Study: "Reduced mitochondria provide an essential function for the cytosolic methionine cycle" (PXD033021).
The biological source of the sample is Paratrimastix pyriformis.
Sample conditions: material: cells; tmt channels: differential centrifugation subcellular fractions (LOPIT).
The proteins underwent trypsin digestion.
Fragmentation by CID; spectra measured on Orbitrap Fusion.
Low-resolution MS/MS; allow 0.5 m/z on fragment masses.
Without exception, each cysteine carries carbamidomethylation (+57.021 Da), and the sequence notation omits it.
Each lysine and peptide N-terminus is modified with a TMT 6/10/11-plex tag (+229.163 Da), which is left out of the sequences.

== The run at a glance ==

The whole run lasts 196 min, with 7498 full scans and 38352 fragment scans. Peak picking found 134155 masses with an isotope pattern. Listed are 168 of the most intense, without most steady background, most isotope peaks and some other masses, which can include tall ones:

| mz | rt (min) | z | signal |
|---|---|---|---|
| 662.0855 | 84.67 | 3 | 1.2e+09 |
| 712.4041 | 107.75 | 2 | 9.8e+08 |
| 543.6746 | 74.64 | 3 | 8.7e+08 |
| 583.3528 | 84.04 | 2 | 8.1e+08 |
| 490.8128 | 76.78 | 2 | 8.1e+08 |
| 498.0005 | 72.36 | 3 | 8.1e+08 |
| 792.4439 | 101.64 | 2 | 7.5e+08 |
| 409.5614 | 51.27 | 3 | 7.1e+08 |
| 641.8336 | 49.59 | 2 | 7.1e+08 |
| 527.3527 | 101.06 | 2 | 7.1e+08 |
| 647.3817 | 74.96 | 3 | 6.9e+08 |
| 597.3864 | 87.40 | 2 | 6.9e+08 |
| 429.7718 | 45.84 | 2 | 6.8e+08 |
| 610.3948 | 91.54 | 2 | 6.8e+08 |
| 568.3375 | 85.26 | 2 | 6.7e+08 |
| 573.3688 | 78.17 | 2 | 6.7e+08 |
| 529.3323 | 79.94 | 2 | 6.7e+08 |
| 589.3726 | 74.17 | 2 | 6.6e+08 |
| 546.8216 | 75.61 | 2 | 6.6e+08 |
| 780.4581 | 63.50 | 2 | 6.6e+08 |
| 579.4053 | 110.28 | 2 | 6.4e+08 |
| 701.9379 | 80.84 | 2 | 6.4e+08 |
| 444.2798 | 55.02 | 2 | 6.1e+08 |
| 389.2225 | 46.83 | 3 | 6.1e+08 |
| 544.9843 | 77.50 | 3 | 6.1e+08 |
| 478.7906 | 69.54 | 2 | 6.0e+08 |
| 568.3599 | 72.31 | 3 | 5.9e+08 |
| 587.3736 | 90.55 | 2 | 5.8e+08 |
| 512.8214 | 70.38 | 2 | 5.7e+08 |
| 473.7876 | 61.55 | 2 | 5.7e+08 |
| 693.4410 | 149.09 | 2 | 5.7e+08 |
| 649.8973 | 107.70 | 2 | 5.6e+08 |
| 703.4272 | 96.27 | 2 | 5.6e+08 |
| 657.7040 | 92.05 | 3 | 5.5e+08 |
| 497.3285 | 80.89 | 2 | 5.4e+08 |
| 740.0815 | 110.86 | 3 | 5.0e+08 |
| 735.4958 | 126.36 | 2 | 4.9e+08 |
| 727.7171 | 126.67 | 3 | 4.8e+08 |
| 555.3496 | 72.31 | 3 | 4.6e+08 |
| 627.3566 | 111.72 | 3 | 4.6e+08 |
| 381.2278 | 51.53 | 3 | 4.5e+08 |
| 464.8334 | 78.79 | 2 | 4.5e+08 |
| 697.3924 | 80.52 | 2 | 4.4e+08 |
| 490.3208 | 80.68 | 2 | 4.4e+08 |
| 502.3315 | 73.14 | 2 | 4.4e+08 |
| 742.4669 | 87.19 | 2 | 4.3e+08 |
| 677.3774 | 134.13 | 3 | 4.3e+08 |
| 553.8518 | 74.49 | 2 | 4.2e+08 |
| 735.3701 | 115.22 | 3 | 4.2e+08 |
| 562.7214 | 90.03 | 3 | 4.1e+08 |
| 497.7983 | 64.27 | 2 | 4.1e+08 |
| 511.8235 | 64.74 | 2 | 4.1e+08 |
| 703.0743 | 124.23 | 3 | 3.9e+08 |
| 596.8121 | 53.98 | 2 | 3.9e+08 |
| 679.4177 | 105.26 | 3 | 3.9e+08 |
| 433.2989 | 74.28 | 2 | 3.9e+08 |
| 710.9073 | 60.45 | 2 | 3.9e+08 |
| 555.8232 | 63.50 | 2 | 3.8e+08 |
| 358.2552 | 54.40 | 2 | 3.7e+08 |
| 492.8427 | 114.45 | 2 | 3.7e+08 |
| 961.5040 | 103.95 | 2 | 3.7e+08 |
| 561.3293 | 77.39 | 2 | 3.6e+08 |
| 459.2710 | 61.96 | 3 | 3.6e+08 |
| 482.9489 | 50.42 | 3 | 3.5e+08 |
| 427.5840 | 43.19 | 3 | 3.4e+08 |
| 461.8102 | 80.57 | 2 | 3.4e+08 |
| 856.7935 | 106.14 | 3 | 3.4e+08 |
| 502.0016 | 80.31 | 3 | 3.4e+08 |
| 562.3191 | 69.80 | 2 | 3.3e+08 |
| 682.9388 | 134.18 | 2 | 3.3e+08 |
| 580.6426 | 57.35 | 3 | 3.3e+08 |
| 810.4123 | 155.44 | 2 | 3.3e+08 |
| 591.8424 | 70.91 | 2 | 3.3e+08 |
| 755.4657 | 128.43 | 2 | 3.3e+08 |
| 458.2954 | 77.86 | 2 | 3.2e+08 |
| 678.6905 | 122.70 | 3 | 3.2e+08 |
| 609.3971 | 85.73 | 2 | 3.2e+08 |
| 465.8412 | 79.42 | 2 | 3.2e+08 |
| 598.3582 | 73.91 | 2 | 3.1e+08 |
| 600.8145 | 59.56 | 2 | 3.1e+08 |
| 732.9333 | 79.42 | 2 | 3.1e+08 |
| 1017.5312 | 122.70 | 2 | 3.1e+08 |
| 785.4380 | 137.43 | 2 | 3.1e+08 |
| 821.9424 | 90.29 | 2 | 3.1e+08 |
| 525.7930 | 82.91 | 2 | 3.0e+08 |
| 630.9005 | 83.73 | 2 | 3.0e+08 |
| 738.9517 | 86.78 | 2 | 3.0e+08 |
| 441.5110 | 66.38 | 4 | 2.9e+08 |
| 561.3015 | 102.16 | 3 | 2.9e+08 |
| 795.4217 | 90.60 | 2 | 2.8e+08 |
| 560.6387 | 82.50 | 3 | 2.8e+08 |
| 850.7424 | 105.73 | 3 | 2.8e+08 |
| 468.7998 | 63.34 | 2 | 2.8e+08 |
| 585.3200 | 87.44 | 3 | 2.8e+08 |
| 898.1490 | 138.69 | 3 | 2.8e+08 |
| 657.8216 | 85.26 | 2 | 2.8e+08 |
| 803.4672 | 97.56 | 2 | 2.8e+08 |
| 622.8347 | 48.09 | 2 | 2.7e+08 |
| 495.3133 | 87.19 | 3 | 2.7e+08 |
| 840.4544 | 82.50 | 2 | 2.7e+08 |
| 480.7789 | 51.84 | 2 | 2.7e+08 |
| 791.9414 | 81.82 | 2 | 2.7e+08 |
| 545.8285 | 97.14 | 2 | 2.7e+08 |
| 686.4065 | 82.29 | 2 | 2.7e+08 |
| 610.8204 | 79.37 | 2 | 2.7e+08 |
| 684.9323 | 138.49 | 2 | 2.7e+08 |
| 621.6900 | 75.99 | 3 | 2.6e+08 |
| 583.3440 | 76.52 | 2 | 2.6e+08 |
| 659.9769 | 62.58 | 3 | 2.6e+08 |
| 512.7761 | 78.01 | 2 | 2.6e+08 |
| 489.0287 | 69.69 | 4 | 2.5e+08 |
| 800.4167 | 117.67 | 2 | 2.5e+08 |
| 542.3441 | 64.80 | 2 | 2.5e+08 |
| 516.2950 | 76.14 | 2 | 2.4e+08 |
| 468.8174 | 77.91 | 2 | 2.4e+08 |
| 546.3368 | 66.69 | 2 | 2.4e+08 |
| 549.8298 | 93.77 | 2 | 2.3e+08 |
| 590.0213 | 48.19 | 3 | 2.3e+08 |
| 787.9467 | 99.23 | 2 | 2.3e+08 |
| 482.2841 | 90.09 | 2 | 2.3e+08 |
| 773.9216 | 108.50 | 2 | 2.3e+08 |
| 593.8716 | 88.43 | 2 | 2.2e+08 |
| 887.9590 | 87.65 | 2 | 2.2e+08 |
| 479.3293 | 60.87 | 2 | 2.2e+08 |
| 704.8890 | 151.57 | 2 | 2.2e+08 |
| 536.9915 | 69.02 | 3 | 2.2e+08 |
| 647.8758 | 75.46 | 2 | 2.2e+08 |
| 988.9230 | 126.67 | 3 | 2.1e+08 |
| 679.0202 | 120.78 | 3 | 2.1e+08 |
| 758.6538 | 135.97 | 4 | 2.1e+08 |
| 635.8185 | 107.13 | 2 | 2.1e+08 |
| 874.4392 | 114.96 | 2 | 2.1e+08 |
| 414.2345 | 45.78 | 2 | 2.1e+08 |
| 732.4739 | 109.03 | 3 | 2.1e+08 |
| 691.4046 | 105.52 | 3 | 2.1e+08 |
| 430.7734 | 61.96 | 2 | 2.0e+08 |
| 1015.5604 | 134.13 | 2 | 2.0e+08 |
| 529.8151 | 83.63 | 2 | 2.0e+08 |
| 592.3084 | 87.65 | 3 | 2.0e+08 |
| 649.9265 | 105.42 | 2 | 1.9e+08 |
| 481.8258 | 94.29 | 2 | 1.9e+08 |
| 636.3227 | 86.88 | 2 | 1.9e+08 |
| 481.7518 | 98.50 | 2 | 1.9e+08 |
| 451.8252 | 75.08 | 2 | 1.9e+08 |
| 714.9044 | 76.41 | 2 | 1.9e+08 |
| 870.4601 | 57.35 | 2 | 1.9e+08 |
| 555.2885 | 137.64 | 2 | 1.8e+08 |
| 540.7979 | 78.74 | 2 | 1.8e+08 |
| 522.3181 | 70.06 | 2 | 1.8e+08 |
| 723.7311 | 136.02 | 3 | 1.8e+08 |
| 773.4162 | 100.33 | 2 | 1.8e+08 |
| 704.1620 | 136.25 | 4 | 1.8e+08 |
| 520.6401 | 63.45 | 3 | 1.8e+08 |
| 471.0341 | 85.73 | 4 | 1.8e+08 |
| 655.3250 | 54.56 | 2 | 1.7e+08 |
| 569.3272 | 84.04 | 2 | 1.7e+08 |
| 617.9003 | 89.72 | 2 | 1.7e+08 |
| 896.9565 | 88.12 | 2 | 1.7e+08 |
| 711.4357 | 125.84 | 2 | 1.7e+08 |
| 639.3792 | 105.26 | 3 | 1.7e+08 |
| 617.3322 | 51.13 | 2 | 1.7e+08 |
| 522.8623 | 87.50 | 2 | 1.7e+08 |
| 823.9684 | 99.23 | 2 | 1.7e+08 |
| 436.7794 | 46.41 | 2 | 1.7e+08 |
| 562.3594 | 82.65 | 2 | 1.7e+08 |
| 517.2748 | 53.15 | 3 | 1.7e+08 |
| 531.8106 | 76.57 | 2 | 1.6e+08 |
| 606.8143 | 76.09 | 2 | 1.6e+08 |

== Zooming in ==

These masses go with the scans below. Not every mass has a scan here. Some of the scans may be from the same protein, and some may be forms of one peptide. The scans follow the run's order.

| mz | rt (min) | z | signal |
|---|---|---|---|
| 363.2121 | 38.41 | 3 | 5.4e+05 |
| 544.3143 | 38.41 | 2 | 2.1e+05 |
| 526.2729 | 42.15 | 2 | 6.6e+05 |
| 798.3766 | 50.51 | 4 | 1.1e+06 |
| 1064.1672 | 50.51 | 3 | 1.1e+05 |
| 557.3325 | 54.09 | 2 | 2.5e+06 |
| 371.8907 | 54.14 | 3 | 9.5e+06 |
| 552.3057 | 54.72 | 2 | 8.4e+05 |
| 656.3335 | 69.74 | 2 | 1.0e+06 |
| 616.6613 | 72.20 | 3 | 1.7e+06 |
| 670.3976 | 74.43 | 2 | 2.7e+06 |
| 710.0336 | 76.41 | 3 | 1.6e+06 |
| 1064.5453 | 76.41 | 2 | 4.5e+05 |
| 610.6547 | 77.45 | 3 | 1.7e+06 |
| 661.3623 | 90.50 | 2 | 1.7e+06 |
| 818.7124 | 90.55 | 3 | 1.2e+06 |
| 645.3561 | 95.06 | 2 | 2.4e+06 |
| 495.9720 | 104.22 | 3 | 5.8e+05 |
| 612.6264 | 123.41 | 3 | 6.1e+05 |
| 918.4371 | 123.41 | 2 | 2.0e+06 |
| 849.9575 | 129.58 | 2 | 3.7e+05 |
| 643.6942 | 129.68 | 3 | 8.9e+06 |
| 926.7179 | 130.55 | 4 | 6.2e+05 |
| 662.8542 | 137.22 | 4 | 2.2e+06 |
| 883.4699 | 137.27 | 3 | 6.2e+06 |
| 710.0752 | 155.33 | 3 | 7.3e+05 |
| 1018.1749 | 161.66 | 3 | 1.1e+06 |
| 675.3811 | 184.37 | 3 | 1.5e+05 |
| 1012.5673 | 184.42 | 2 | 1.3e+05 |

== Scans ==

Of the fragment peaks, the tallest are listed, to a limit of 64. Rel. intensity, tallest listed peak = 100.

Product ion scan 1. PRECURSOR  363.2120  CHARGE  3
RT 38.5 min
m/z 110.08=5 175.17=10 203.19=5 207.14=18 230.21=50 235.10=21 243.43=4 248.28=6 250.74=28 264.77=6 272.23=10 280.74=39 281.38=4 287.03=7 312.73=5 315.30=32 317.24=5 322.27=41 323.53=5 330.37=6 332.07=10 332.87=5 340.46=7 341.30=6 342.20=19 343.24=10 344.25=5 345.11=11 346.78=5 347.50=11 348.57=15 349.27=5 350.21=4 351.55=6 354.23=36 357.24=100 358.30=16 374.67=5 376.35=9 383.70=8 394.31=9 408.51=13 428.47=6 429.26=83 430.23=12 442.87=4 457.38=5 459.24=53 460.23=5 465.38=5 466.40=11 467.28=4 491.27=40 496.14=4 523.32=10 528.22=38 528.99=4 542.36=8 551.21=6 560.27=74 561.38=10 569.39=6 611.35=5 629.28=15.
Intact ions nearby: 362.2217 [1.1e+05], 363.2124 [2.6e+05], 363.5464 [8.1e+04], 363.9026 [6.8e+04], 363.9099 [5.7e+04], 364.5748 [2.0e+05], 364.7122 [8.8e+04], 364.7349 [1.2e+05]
Possible sequences:
- QAVTHFR (0.99)
Protein: RluA family pseudouridine synthase (PAPYR_5089, A0ABQ8UJQ1)
Assignments: 110.08: immonium H, 175.17: y1, 230.21: y3(2+), 280.74: y4(2+), 315.30: b4(2+), 322.27: y2, 357.24: prec-18(3+), 429.26: b2, 430.23: b2 13C, 457.38: b6(2+), 459.24: y3, 460.23: y3 13C, 528.22: b3, 560.27: y4, 561.38: y4 13C, 629.28: b4

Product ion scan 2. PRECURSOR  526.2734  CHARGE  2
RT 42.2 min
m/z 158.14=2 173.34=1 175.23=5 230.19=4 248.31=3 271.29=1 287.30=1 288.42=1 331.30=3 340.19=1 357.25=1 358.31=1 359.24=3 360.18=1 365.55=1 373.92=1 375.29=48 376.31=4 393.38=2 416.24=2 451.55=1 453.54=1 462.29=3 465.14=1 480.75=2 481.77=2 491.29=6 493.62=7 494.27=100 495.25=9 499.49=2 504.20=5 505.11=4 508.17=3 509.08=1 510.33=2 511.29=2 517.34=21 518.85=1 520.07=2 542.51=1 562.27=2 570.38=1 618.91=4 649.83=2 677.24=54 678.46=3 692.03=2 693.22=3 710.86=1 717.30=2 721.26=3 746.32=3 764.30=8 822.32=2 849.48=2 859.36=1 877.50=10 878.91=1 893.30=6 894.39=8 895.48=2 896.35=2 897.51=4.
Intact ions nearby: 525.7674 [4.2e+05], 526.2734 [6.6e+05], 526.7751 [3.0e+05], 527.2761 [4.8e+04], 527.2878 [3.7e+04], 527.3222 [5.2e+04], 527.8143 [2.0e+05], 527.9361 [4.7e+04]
Possible sequences:
- TCADSLR (0.90)
Protein: Inositol 1 (PAPYR_211, A0ABQ8UZI5)
Assignments: 158.14: y1-17, 175.23: y1, 331.30: b1, 375.29: y3, 376.31: y3 13C, 491.29: b2, 517.34: prec-18(2+), 677.24: b4, 721.26: y6, 746.32: b5-18, 764.30: b5, 849.48: a6, 877.50: b6

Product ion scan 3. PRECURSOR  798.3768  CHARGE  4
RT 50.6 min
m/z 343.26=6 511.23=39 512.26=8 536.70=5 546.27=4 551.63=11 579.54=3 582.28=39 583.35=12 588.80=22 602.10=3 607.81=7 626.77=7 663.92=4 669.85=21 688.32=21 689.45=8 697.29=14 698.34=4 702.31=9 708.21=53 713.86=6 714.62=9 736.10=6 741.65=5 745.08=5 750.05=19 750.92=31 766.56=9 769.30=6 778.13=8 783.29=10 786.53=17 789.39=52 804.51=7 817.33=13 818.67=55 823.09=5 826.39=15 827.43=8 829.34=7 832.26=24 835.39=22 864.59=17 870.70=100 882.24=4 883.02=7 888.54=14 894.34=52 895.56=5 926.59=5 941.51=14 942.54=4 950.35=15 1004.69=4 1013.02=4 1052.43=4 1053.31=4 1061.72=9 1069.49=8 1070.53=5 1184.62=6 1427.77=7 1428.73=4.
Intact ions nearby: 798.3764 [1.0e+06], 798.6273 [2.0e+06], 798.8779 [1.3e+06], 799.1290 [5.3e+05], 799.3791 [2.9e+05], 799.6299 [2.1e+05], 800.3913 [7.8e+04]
Possible sequences:
- IETDEQRPTQAHQGGEDQDEDAPAPAR (0.99)
Protein: RluA family pseudouridine synthase (PAPYR_5089, A0ABQ8UJQ1)
Assignments: 511.23: y5, 512.26: y5 13C, 551.63: b7(2+), 582.28: y6, 583.35: y6 13C, 588.80: y17(3+) or b13(3+), 669.85: b16(3+), 688.32: b4, 689.45: b4 13C, 697.29: y7, 698.34: y7 13C, 708.21: b17(3+), 714.62: b10(2+) or y14(2+), 750.05: b11(2+), 750.92: b18(3+), 769.30: y15-18(2+), 789.39: a5 or b19(3+), 817.33: b5, 818.67: b12(2+), 826.39: y8, 827.43: y8 13C, 832.26: b20(3+), 835.39: y23(3+), 870.70: b21(3+), 894.34: b22(3+), 941.51: y9, 942.54: y9 13C, 950.35: y26(3+) or b24(3+), 1061.72: b17(2+), 1069.49: y10, 1070.53: y10 13C, 1427.77: b10, 1428.73: b10 13C

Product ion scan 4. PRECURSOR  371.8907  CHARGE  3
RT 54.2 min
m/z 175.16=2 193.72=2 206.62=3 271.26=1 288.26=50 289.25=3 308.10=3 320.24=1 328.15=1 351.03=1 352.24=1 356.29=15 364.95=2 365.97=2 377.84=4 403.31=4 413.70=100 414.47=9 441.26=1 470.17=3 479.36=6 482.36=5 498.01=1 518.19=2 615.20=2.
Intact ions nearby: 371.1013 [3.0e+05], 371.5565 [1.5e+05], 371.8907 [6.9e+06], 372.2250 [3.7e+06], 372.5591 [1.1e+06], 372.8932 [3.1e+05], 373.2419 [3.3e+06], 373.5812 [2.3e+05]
Possible sequences:
- RIPDDLR (0.99)
Protein: Arsenite methyltransferase (PAPYR_6940, A0ABQ8UHB6)
Assignments: 175.16: y1, 288.26: y2, 308.10: y5(2+), 356.29: b4(2+), 364.95: y6(2+), 403.31: y3, 413.70: b5(2+), 470.17: b6(2+), 482.36: b2-17

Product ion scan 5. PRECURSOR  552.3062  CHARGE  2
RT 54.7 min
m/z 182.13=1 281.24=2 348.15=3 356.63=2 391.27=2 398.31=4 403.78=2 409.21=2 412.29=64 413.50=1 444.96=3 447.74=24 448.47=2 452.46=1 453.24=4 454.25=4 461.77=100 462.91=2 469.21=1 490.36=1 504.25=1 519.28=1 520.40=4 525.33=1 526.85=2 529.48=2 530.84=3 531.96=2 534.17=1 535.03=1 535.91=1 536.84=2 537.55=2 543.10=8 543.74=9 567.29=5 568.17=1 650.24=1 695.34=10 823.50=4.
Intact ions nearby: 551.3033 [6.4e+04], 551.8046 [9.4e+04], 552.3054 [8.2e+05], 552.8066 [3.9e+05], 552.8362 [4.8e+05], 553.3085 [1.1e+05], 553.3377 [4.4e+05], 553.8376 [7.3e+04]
Possible sequences:
- SHLQQVY (0.99)
Protein: Inositol 1 (PAPYR_211, A0ABQ8UZI5)
Assignments: 281.24: y2, 391.27: y3-18, 409.21: y3, 412.29: b5(2+), 461.77: b6(2+), 543.10: prec-18(2+), 567.29: b3, 568.17: b3 13C, 695.34: b4, 823.50: b5

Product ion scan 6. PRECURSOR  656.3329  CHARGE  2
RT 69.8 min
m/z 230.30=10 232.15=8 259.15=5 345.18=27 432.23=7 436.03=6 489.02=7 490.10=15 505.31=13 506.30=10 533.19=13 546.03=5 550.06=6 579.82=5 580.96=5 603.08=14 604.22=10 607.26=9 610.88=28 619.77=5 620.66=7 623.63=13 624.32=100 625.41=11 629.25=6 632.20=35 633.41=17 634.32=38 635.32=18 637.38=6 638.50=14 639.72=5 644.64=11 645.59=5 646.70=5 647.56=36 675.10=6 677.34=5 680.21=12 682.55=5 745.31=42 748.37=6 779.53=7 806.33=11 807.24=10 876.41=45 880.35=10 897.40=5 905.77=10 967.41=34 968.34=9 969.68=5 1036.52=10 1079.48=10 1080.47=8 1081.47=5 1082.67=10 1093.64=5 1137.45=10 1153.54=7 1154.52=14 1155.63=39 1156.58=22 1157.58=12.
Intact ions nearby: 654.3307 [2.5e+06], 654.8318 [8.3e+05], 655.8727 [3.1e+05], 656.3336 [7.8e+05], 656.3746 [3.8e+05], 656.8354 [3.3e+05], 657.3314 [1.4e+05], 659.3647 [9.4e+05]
Possible sequences:
- DSTVLMCTR (0.99)
Protein: General stress protein FMN-binding split barrel domain-containing protein (PAPYR_4205, A0ABQ8UKS6)
Assignments: 259.15: y2-17, 345.18: b1, 432.23: b2, 436.03: y3, 505.31: a3, 533.19: b3, 550.06: y4-17, 632.20: b4, 647.56: prec-18(2+), 680.21: y5, 745.31: b5, 876.41: b6, 880.35: y7, 967.41: y8, 968.34: y8 13C, 1036.52: b7, 1137.45: b8

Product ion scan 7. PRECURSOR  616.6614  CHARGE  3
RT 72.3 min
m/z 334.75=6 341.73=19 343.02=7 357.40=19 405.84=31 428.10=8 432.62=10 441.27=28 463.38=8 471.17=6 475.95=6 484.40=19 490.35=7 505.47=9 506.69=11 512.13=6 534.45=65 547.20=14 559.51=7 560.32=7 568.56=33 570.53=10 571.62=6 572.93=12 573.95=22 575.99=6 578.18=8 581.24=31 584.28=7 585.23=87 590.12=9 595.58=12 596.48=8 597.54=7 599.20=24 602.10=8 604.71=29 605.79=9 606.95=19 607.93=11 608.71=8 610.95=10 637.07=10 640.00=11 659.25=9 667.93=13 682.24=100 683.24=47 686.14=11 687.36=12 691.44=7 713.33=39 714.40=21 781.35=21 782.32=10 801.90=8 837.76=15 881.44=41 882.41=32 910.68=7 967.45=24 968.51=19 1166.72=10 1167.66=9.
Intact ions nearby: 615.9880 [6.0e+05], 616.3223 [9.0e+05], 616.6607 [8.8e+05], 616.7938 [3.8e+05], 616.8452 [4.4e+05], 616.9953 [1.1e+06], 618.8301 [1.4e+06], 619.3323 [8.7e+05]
Possible sequences:
- LQQNPAWVPTHGDR (0.99)
Protein: Inositol 1 (PAPYR_211, A0ABQ8UZI5)
Assignments: 341.73: y6(2+), 405.84: b5(2+), 471.17: b2, 484.40: y8(2+), 534.45: b7(2+), 568.56: y10(2+), 581.24: b3-18, 584.28: b8(2+), 585.23: y5, 599.20: b3, 610.95: prec-18(3+), 682.24: y6, 683.24: y6 13C, 713.33: b4, 714.40: b4 13C, 781.35: y7, 782.32: y7 13C, 881.44: b6, 967.45: y8, 968.51: y8 13C, 1166.72: b8, 1167.66: b8 13C

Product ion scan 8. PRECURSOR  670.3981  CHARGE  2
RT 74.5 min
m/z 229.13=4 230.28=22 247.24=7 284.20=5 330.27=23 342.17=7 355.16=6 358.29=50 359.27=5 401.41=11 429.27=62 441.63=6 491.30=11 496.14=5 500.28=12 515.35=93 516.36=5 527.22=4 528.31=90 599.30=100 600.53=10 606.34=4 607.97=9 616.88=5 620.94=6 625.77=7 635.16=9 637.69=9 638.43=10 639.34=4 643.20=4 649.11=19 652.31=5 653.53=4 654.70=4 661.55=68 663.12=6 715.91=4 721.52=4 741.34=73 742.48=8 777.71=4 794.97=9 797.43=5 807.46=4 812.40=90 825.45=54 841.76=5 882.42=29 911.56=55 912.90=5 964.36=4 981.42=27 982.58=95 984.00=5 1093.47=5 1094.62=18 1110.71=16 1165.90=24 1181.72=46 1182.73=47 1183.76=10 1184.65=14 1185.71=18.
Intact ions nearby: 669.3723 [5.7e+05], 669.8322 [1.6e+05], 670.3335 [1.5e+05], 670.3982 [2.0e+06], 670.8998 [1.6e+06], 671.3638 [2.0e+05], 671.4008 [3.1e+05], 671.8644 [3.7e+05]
Possible sequences:
- QAVAPEGVLAR (0.99)
Protein: Inositol 1 (PAPYR_211, A0ABQ8UZI5)
Assignments: 229.13: y2-17, 330.27: a1, 342.17: y3-17, 358.29: b1, 359.27: y3, 429.27: b2, 500.28: a3, 515.35: y5, 516.36: y5 13C, 528.31: b3, 599.30: b4, 661.55: prec-18(2+), 741.34: y7, 742.48: y7 13C, 797.43: a6, 807.46: b6-18, 812.40: y8, 825.45: b6, 882.42: b7, 911.56: y9, 981.42: b8, 982.58: y10, 1094.62: b9

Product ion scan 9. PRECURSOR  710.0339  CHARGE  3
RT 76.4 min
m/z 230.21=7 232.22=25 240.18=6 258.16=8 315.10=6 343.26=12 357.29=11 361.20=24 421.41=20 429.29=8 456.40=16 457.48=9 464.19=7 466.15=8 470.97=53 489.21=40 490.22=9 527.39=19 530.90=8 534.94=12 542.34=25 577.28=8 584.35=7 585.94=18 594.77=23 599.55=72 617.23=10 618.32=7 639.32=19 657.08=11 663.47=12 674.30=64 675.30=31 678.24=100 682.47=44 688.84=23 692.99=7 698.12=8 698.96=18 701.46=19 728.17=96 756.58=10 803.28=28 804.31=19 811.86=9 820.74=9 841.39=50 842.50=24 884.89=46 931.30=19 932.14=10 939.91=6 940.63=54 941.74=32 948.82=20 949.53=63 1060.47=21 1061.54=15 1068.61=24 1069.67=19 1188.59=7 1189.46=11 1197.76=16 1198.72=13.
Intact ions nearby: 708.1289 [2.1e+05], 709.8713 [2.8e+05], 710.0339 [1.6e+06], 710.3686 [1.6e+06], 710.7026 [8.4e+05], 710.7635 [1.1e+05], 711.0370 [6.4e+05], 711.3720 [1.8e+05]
Possible sequences:
- LLAGEQVQEQEGQQEGR (0.99)
Protein: Non-specific serine/threonine protein kinase (PAPYR_10466, A0ABQ8UD23)
Assignments: 232.22: y2, 315.10: a1, 343.26: b1, 361.20: y3, 421.41: b6(2+), 456.40: b2, 466.15: y8(2+), 470.97: b7(2+), 489.21: y4, 490.22: y4 13C, 527.39: b3, 530.90: y9(2+), 534.94: b8(2+), 584.35: b4, 585.94: y10-18(2+), 594.77: y10(2+), 599.55: b9(2+), 617.23: y5, 663.47: b10(2+), 674.30: y6, 675.30: y6 13C, 728.17: b11(2+), 756.58: b12(2+), 803.28: y7, 804.31: y7 13C, 820.74: b13(2+), 841.39: b6, 842.50: b6 13C, 931.30: y8, 932.14: y8 13C, 939.91: b15-18(2+), 940.63: b7, 941.74: b7 13C, 1060.47: y9, 1061.54: y9 13C, 1068.61: b8, 1069.67: b8 13C, 1188.59: y10, 1197.76: b9, 1198.72: b9 13C

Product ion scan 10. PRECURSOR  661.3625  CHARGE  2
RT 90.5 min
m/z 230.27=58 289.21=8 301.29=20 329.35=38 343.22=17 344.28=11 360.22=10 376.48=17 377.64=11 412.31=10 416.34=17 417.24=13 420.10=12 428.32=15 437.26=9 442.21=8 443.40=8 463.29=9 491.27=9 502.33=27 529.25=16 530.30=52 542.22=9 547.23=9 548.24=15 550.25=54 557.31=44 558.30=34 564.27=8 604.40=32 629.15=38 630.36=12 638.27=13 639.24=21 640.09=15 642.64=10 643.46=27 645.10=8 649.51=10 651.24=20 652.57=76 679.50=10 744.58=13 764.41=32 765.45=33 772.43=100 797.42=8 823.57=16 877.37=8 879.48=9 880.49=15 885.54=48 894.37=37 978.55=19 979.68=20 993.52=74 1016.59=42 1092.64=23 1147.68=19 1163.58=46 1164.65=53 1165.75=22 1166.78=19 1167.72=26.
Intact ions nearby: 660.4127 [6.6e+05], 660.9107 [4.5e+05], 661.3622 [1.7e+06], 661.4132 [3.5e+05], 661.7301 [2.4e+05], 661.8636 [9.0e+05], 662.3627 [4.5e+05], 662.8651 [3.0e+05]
Possible sequences:
- VVNTEIMMR (0.99)
Protein: Inositol 1 (PAPYR_211, A0ABQ8UZI5)
Assignments: 301.29: a1, 329.35: b1, 428.32: b2, 437.26: y3, 542.22: b3, 550.25: y4, 643.46: b4, 652.57: prec-18(2+), 772.43: b5, 877.37: y7-17, 885.54: b6, 894.37: y7, 993.52: y8, 1016.59: b7, 1147.68: b8

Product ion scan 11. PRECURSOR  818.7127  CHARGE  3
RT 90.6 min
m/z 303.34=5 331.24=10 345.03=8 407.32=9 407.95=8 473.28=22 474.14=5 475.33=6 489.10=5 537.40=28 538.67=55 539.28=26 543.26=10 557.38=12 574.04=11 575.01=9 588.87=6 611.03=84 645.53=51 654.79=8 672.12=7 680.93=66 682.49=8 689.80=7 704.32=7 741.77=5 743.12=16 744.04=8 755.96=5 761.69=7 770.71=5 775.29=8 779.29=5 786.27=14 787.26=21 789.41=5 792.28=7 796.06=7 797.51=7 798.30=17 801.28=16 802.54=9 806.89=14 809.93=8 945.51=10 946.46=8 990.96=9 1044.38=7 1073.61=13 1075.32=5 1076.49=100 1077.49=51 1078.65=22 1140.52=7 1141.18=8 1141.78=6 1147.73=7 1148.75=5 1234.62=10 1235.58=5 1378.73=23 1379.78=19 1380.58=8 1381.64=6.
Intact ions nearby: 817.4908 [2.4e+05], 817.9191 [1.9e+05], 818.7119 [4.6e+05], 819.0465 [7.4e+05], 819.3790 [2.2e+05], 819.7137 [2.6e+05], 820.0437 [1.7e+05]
Possible sequences:
- TPDEAAMQFSAPCDQTTQAR (0.99)
Protein: Inositol 1 (PAPYR_211, A0ABQ8UZI5)
Assignments: 303.34: a1, 331.24: b1, 473.28: b7(2+), 475.33: y4, 537.40: b8(2+), 538.67: y9(2+), 543.26: b3, 611.03: b9(2+), 645.53: b10-18(2+), 654.79: b10(2+), 680.93: b11-18(2+), 682.49: y12-18(2+), 689.80: b11(2+), 704.32: y6, 945.51: b7, 1073.61: b8, 1076.49: y9, 1077.49: y9 13C, 1140.52: b19(2+), 1234.62: y11, 1235.58: y11 13C, 1378.73: b11, 1379.78: b11 13C

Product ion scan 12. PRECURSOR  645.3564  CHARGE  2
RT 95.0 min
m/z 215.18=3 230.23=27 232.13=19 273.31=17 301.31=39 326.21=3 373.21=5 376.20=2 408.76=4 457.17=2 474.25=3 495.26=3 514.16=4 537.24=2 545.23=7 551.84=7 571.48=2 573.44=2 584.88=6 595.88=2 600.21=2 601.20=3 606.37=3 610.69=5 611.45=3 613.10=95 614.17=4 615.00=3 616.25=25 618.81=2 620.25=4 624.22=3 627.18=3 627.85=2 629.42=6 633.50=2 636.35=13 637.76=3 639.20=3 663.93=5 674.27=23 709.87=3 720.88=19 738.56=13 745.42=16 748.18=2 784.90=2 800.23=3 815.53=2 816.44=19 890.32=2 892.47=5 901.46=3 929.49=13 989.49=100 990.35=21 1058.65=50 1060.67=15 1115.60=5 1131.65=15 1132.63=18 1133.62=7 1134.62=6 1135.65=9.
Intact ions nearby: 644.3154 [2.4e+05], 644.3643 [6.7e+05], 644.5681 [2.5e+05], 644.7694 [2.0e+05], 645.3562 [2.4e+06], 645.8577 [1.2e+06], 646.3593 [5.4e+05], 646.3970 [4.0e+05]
Possible sequences:
- APFEAALEGR (0.99)
Protein: Inositol 1 (PAPYR_211, A0ABQ8UZI5)
Assignments: 215.18: y2-17, 232.13: y2, 273.31: a1 or y5(2+), 301.31: b1, 457.17: y4-17, 474.25: y4, 495.26: y9(2+), 616.25: y6, 636.35: prec-18(2+), 674.27: b4, 745.42: y7 or b5, 816.44: b6, 892.47: y8, 929.49: b7, 989.49: y9, 990.35: y9 13C, 1058.65: b8, 1115.60: b9

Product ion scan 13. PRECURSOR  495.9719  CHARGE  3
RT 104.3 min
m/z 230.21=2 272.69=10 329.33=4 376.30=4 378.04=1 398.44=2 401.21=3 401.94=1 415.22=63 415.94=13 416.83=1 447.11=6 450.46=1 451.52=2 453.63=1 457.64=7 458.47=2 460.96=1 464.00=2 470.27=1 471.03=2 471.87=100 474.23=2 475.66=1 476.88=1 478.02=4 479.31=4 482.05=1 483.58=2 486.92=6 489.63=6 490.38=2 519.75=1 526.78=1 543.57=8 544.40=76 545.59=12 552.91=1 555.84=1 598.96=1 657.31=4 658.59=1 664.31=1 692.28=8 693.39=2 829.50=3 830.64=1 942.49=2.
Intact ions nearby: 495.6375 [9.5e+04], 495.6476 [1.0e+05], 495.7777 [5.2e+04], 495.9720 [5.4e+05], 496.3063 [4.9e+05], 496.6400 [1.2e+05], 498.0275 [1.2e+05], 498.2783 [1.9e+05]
Possible sequences:
- MLAFHLPAK (0.99)
Protein: Non-specific serine/threonine protein kinase (PAPYR_10466, A0ABQ8UD23)
Assignments: 272.69: y3(2+), 329.33: y4(2+), 376.30: y1, 415.22: b5(2+), 447.11: y2, 474.23: b2, 544.40: y3, 545.59: y3 13C, 657.31: y4, 692.28: b4, 693.39: b4 13C, 829.50: b5, 830.64: b5 13C, 942.49: b6

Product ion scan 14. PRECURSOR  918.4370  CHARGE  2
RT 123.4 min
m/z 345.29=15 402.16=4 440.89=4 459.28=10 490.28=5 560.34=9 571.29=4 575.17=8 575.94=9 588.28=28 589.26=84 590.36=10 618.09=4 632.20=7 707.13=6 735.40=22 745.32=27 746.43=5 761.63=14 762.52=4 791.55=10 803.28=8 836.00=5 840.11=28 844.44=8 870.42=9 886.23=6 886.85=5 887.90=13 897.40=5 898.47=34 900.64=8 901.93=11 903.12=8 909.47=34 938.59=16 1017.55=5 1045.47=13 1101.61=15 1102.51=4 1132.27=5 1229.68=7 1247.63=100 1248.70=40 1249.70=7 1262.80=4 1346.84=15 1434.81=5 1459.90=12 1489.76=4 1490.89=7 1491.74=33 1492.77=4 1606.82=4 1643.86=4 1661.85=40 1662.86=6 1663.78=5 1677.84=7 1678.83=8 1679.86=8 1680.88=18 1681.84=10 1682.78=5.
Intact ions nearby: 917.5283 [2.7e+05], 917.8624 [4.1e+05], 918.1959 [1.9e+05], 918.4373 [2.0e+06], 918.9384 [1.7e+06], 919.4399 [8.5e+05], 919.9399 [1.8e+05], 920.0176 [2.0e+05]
Possible sequences:
- DGGEFYFSDVISDR (0.99)
Protein: Arsenite methyltransferase (PAPYR_6940, A0ABQ8UHB6)
Assignments: 345.29: b1, 402.16: b2, 459.28: b3, 490.28: y4, 560.34: a4, 588.28: b4, 589.26: y5, 590.36: y5 13C, 735.40: b5, 791.55: y7, 870.42: a6, 898.47: b6, 909.47: prec-18(2+), 938.59: y8, 1017.55: a7, 1045.47: b7, 1101.61: y9, 1102.51: y9 13C, 1229.68: b9-18, 1247.63: b9, 1248.70: y10, 1249.70: y10 13C, 1346.84: b10, 1434.81: y12, 1459.90: b11, 1491.74: y13, 1492.77: y13 13C, 1643.86: b13-18, 1661.85: b13, 1662.86: b13 13C

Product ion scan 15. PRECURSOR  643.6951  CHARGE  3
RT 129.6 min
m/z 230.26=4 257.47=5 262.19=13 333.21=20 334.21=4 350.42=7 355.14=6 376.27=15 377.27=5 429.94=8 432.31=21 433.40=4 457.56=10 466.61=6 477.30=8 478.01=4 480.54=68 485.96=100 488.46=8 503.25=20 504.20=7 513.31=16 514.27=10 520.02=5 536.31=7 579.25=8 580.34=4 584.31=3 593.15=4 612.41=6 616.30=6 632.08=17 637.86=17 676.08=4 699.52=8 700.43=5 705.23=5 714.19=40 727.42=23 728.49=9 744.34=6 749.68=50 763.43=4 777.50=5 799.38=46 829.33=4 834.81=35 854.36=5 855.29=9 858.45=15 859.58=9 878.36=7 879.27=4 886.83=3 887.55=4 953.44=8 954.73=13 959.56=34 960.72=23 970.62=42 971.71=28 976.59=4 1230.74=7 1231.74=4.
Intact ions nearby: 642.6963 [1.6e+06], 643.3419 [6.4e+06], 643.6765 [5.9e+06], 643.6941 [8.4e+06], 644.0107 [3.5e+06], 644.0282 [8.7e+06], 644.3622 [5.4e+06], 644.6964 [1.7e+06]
Possible sequences:
- VIGIDMTPEQLAVASR (0.99)
Protein: Arsenite methyltransferase (PAPYR_6940, A0ABQ8UHB6)
Assignments: 262.19: y2, 333.21: y3, 432.31: y4, 433.40: y4 13C, 480.54: b7(2+), 485.96: y9(2+), 503.25: y5, 504.20: y5 13C, 536.31: y10(2+), 612.41: b4, 616.30: y6, 637.86: prec-18(3+), 699.52: a5, 714.19: b11(2+), 727.42: b5 or y7-17, 749.68: b12(2+), 799.38: b13(2+), 834.81: b14(2+), 858.45: b6, 859.58: b6 13C, 959.56: b7, 960.72: b7 13C, 970.62: y9, 971.71: y9 13C

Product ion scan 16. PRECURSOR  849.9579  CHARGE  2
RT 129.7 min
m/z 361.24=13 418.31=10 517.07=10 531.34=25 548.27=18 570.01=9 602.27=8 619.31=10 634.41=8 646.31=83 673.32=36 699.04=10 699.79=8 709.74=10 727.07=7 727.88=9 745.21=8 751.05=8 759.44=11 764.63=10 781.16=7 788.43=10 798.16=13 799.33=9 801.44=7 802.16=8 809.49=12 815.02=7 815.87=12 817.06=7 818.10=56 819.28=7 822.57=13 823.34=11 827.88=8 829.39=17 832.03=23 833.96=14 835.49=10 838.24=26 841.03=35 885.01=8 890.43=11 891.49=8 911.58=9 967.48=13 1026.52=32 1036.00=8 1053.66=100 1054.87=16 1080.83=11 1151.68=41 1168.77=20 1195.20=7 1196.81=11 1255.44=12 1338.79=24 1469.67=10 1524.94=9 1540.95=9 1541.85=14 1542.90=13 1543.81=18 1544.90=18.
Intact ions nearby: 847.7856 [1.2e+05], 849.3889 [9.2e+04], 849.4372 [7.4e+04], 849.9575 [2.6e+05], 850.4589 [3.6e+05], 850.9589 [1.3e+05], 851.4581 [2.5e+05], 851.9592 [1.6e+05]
Possible sequences:
- MGLDYGTLAPYIR (0.99)
Protein: F-box domain-containing protein (PAPYR_2008, A0ABQ8UQK3)
Assignments: 361.24: b1, 418.31: b2, 531.34: b3, 548.27: y4, 602.27: y5-17, 619.31: y5, 646.31: b4, 809.49: b5, 841.03: prec-18(2+), 890.43: y8, 891.49: y8 13C, 967.48: b7, 1053.66: y9, 1080.83: b8, 1151.68: b9, 1168.77: y10, 1338.79: y12, 1524.94: b12

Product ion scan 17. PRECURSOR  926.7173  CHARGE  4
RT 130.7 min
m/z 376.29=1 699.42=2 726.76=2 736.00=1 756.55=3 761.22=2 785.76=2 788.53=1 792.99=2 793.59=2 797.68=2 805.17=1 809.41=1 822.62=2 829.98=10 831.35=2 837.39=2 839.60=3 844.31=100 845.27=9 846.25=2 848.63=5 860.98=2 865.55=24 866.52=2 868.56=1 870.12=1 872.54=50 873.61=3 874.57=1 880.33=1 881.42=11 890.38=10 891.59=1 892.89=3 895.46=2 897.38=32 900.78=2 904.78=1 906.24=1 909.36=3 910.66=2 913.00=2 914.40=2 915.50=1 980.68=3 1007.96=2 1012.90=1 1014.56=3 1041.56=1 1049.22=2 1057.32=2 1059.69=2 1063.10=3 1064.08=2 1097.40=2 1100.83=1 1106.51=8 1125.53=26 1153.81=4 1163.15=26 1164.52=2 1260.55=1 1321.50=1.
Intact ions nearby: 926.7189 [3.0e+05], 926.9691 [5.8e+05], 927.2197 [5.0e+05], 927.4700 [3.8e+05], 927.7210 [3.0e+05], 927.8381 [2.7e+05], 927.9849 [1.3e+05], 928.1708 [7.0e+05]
Possible sequences: none found

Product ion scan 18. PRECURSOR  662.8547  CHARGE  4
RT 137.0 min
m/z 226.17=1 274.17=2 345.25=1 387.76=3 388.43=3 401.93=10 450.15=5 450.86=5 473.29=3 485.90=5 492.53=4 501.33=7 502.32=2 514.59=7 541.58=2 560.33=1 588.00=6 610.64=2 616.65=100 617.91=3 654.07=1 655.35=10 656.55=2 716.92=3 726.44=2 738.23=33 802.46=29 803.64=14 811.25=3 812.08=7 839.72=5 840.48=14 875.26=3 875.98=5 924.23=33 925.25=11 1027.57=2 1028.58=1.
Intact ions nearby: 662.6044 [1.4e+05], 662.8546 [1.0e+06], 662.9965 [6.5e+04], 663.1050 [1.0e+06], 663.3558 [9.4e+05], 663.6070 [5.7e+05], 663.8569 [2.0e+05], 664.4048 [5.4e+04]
Possible sequences:
- GTIPGFPAGFPFDQTHEFPK (0.90)
Protein: Arsenite methyltransferase (PAPYR_6940, A0ABQ8UHB6)
Assignments: 401.93: b6(2+), 501.33: b3, 502.32: b3 13C, 588.00: b10(2+), 616.65: y14(3+), 655.35: b5, 738.23: y10(2+), 802.46: b6, 803.64: b6 13C, 811.25: y11(2+), 924.23: y14(2+), 1027.57: b9, 1028.58: b9 13C

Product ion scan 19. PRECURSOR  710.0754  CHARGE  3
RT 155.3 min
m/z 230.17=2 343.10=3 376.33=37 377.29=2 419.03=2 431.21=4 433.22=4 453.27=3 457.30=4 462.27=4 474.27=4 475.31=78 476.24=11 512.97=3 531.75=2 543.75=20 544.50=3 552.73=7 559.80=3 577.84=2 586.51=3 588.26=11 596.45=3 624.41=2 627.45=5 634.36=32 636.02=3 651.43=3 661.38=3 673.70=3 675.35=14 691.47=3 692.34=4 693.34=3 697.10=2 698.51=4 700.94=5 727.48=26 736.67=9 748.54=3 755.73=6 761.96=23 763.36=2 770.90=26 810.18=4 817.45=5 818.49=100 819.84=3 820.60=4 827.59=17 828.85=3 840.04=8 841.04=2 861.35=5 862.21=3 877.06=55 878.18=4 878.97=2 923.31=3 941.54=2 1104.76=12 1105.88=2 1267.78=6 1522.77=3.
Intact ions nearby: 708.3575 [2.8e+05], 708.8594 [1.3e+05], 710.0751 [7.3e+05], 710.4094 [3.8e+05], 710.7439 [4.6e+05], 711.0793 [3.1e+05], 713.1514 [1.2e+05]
Possible sequences:
- IPAIDTTYYWSLVK (0.99)
Protein: Bub2 protein (PAPYR_4375, A0ABQ8UK88)
Assignments: 343.10: b1, 376.33: y1, 377.29: y1 13C, 431.21: y5(2+), 457.30: y2-18, 462.27: b7-18(2+), 475.31: y2, 476.24: y2 13C, 512.97: y6(2+), 543.75: b8-18(2+), 552.73: b8(2+), 588.26: y3, 624.41: b4, 634.36: b9(2+), 675.35: y4, 727.48: b10(2+), 761.96: b11-18(2+), 770.90: b11(2+), 818.49: b12-18(2+), 827.59: b12(2+), 861.35: y5, 862.21: y5 13C, 877.06: b13(2+), 941.54: b7, 1104.76: b8, 1105.88: b8 13C, 1267.78: b9, 1522.77: b11-18

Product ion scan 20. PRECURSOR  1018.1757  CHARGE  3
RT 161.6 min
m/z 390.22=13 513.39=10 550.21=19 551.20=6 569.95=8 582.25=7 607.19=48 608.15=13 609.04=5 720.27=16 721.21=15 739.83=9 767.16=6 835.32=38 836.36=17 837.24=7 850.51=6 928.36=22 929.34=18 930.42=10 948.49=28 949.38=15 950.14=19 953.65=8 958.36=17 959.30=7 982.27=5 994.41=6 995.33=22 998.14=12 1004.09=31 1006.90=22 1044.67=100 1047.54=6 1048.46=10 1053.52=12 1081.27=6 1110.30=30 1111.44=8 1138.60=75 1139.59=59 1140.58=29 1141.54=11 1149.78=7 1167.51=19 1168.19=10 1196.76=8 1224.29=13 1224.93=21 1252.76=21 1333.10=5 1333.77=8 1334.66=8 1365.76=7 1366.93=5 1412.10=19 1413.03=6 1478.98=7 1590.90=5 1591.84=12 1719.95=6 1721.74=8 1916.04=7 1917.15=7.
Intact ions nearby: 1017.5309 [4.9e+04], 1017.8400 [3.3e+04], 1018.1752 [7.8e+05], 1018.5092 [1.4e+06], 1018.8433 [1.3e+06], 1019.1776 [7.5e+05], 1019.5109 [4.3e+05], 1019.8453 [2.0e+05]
Possible sequences:
- FYGCGNPIPELIEGQTVLDLGCGTGR (0.90)
Protein: Arsenite methyltransferase (PAPYR_6940, A0ABQ8UHB6)
Assignments: 390.22: y4, 513.39: b7(2+), 550.21: y5, 551.20: y5 13C, 607.19: y6, 608.15: y6 13C, 720.27: y7, 835.32: y8, 836.36: y8 13C, 928.36: b6, 948.49: y9, 949.38: y9 13C, 958.36: y18(2+), 994.41: b16-18(2+), 1047.54: y10, 1053.52: b17(2+), 1138.60: b8, 1139.59: b8 13C, 1167.51: b19(2+), 1333.77: y13, 1590.90: b12, 1719.95: b13

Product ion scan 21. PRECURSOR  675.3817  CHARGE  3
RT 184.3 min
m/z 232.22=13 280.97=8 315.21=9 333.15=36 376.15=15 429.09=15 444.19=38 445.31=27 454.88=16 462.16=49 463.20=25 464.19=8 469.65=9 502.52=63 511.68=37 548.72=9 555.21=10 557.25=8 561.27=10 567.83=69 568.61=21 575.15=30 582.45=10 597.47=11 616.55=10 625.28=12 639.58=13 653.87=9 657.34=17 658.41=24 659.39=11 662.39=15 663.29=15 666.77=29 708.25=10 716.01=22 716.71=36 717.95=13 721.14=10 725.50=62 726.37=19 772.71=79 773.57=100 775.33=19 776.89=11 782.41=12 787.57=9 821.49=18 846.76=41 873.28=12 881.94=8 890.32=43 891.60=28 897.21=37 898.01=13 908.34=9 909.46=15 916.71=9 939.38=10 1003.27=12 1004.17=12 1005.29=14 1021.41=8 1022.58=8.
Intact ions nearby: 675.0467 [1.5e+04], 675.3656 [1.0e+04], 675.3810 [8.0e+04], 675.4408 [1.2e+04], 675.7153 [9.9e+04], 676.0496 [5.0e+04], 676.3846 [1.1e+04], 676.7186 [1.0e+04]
Possible sequences:
- SFPFLSLLDVTLETGR (0.99)
Protein: RluA family pseudouridine synthase (PAPYR_5089, A0ABQ8UJQ1)
Assignments: 333.15: y3, 444.19: y4-18, 462.16: y4, 502.52: y9(2+), 557.25: y5-18, 561.27: b3, 567.83: b8(2+), 575.15: y5, 625.28: b9(2+), 708.25: b4, 725.50: b11(2+), 775.33: y7, 782.41: b12(2+), 821.49: b5, 846.76: b13(2+), 890.32: y8, 897.21: b14(2+), 908.34: b6

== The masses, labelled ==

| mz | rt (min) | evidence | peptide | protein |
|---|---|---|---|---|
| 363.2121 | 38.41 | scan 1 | QAVTHFR | RluA family pseudouridine synthase (A0ABQ8UJQ1) |
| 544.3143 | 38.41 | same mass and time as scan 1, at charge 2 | QAVTHFR | RluA family pseudouridine synthase (A0ABQ8UJQ1) |
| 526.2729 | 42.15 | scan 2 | TCADSLR | Inositol 1 (A0ABQ8UZI5) |
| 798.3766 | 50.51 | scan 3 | IETDEQRPTQAHQGGEDQDEDAPAPAR | RluA family pseudouridine synthase (A0ABQ8UJQ1) |
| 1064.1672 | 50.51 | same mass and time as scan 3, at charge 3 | IETDEQRPTQAHQGGEDQDEDAPAPAR | RluA family pseudouridine synthase (A0ABQ8UJQ1) |
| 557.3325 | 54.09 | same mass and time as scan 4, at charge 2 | RIPDDLR | Arsenite methyltransferase (A0ABQ8UHB6) |
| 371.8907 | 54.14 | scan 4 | RIPDDLR | Arsenite methyltransferase (A0ABQ8UHB6) |
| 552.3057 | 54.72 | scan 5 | SHLQQVY | Inositol 1 (A0ABQ8UZI5) |
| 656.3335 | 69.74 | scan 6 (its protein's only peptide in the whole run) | DSTVLMCTR | General stress protein FMN-binding split barrel domain-containing protein (A0ABQ8UKS6) (rests on one peptide) |
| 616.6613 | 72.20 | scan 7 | LQQNPAWVPTHGDR | Inositol 1 (A0ABQ8UZI5) |
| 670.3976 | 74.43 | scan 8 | QAVAPEGVLAR | Inositol 1 (A0ABQ8UZI5) |
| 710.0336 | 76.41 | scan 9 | LLAGEQVQEQEGQQEGR | Non-specific serine/threonine protein kinase (A0ABQ8UD23) |
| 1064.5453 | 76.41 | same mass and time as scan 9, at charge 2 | LLAGEQVQEQEGQQEGR | Non-specific serine/threonine protein kinase (A0ABQ8UD23) |
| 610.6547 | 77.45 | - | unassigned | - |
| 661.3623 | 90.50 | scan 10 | VVNTEIMMR | Inositol 1 (A0ABQ8UZI5) |
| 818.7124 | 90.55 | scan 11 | TPDEAAMQFSAPCDQTTQAR | Inositol 1 (A0ABQ8UZI5) |
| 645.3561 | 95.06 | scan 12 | APFEAALEGR | Inositol 1 (A0ABQ8UZI5) |
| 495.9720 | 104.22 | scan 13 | MLAFHLPAK | Non-specific serine/threonine protein kinase (A0ABQ8UD23) |
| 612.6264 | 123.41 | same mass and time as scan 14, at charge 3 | DGGEFYFSDVISDR | Arsenite methyltransferase (A0ABQ8UHB6) |
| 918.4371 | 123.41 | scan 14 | DGGEFYFSDVISDR | Arsenite methyltransferase (A0ABQ8UHB6) |
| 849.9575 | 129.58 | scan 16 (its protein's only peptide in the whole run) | MGLDYGTLAPYIR | F-box domain-containing protein (A0ABQ8UQK3) (rests on one peptide) |
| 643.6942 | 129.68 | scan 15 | VIGIDMTPEQLAVASR | Arsenite methyltransferase (A0ABQ8UHB6) |
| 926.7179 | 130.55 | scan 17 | unassigned | - |
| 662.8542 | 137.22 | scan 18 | GTIPGFPAGFPFDQTHEFPK | Arsenite methyltransferase (A0ABQ8UHB6) |
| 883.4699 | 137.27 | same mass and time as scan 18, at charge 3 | GTIPGFPAGFPFDQTHEFPK | Arsenite methyltransferase (A0ABQ8UHB6) |
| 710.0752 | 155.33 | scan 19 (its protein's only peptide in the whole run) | IPAIDTTYYWSLVK | Bub2 protein (A0ABQ8UK88) (rests on one peptide) |
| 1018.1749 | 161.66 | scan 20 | FYGCGNPIPELIEGQTVLDLGCGTGR | Arsenite methyltransferase (A0ABQ8UHB6) |
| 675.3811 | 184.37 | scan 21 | SFPFLSLLDVTLETGR | RluA family pseudouridine synthase (A0ABQ8UJQ1) |
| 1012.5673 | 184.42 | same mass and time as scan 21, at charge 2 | SFPFLSLLDVTLETGR | RluA family pseudouridine synthase (A0ABQ8UJQ1) |

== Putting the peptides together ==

- Scans 1, 3 and 21: 3 peptides of RluA family pseudouridine synthase (PAPYR_5089, A0ABQ8UJQ1). These scans cover residues 64-90, 419-425 and 429-444 of its 578 residues.
- Scans 2, 5, 7, 8, 10, 11 and 12: 7 peptides of Inositol 1 (PAPYR_211, A0ABQ8UZI5). These scans cover residues 218-227, 868-887, 924-930, 1674-1682, 1770-1776, 2705-2715 and 3104-3117 of its 3476 residues.
- Scans 4, 14, 15, 18 and 20: 5 peptides of Arsenite methyltransferase (PAPYR_6940, A0ABQ8UHB6). These scans cover residues 89-114, 129-144, 212-232 and 360-379 of its 690 residues.
- Scans 9 and 13: 2 peptides of Non-specific serine/threonine protein kinase (PAPYR_10466, A0ABQ8UD23). These scans cover residues 138-146 and 446-462 of its 2366 residues.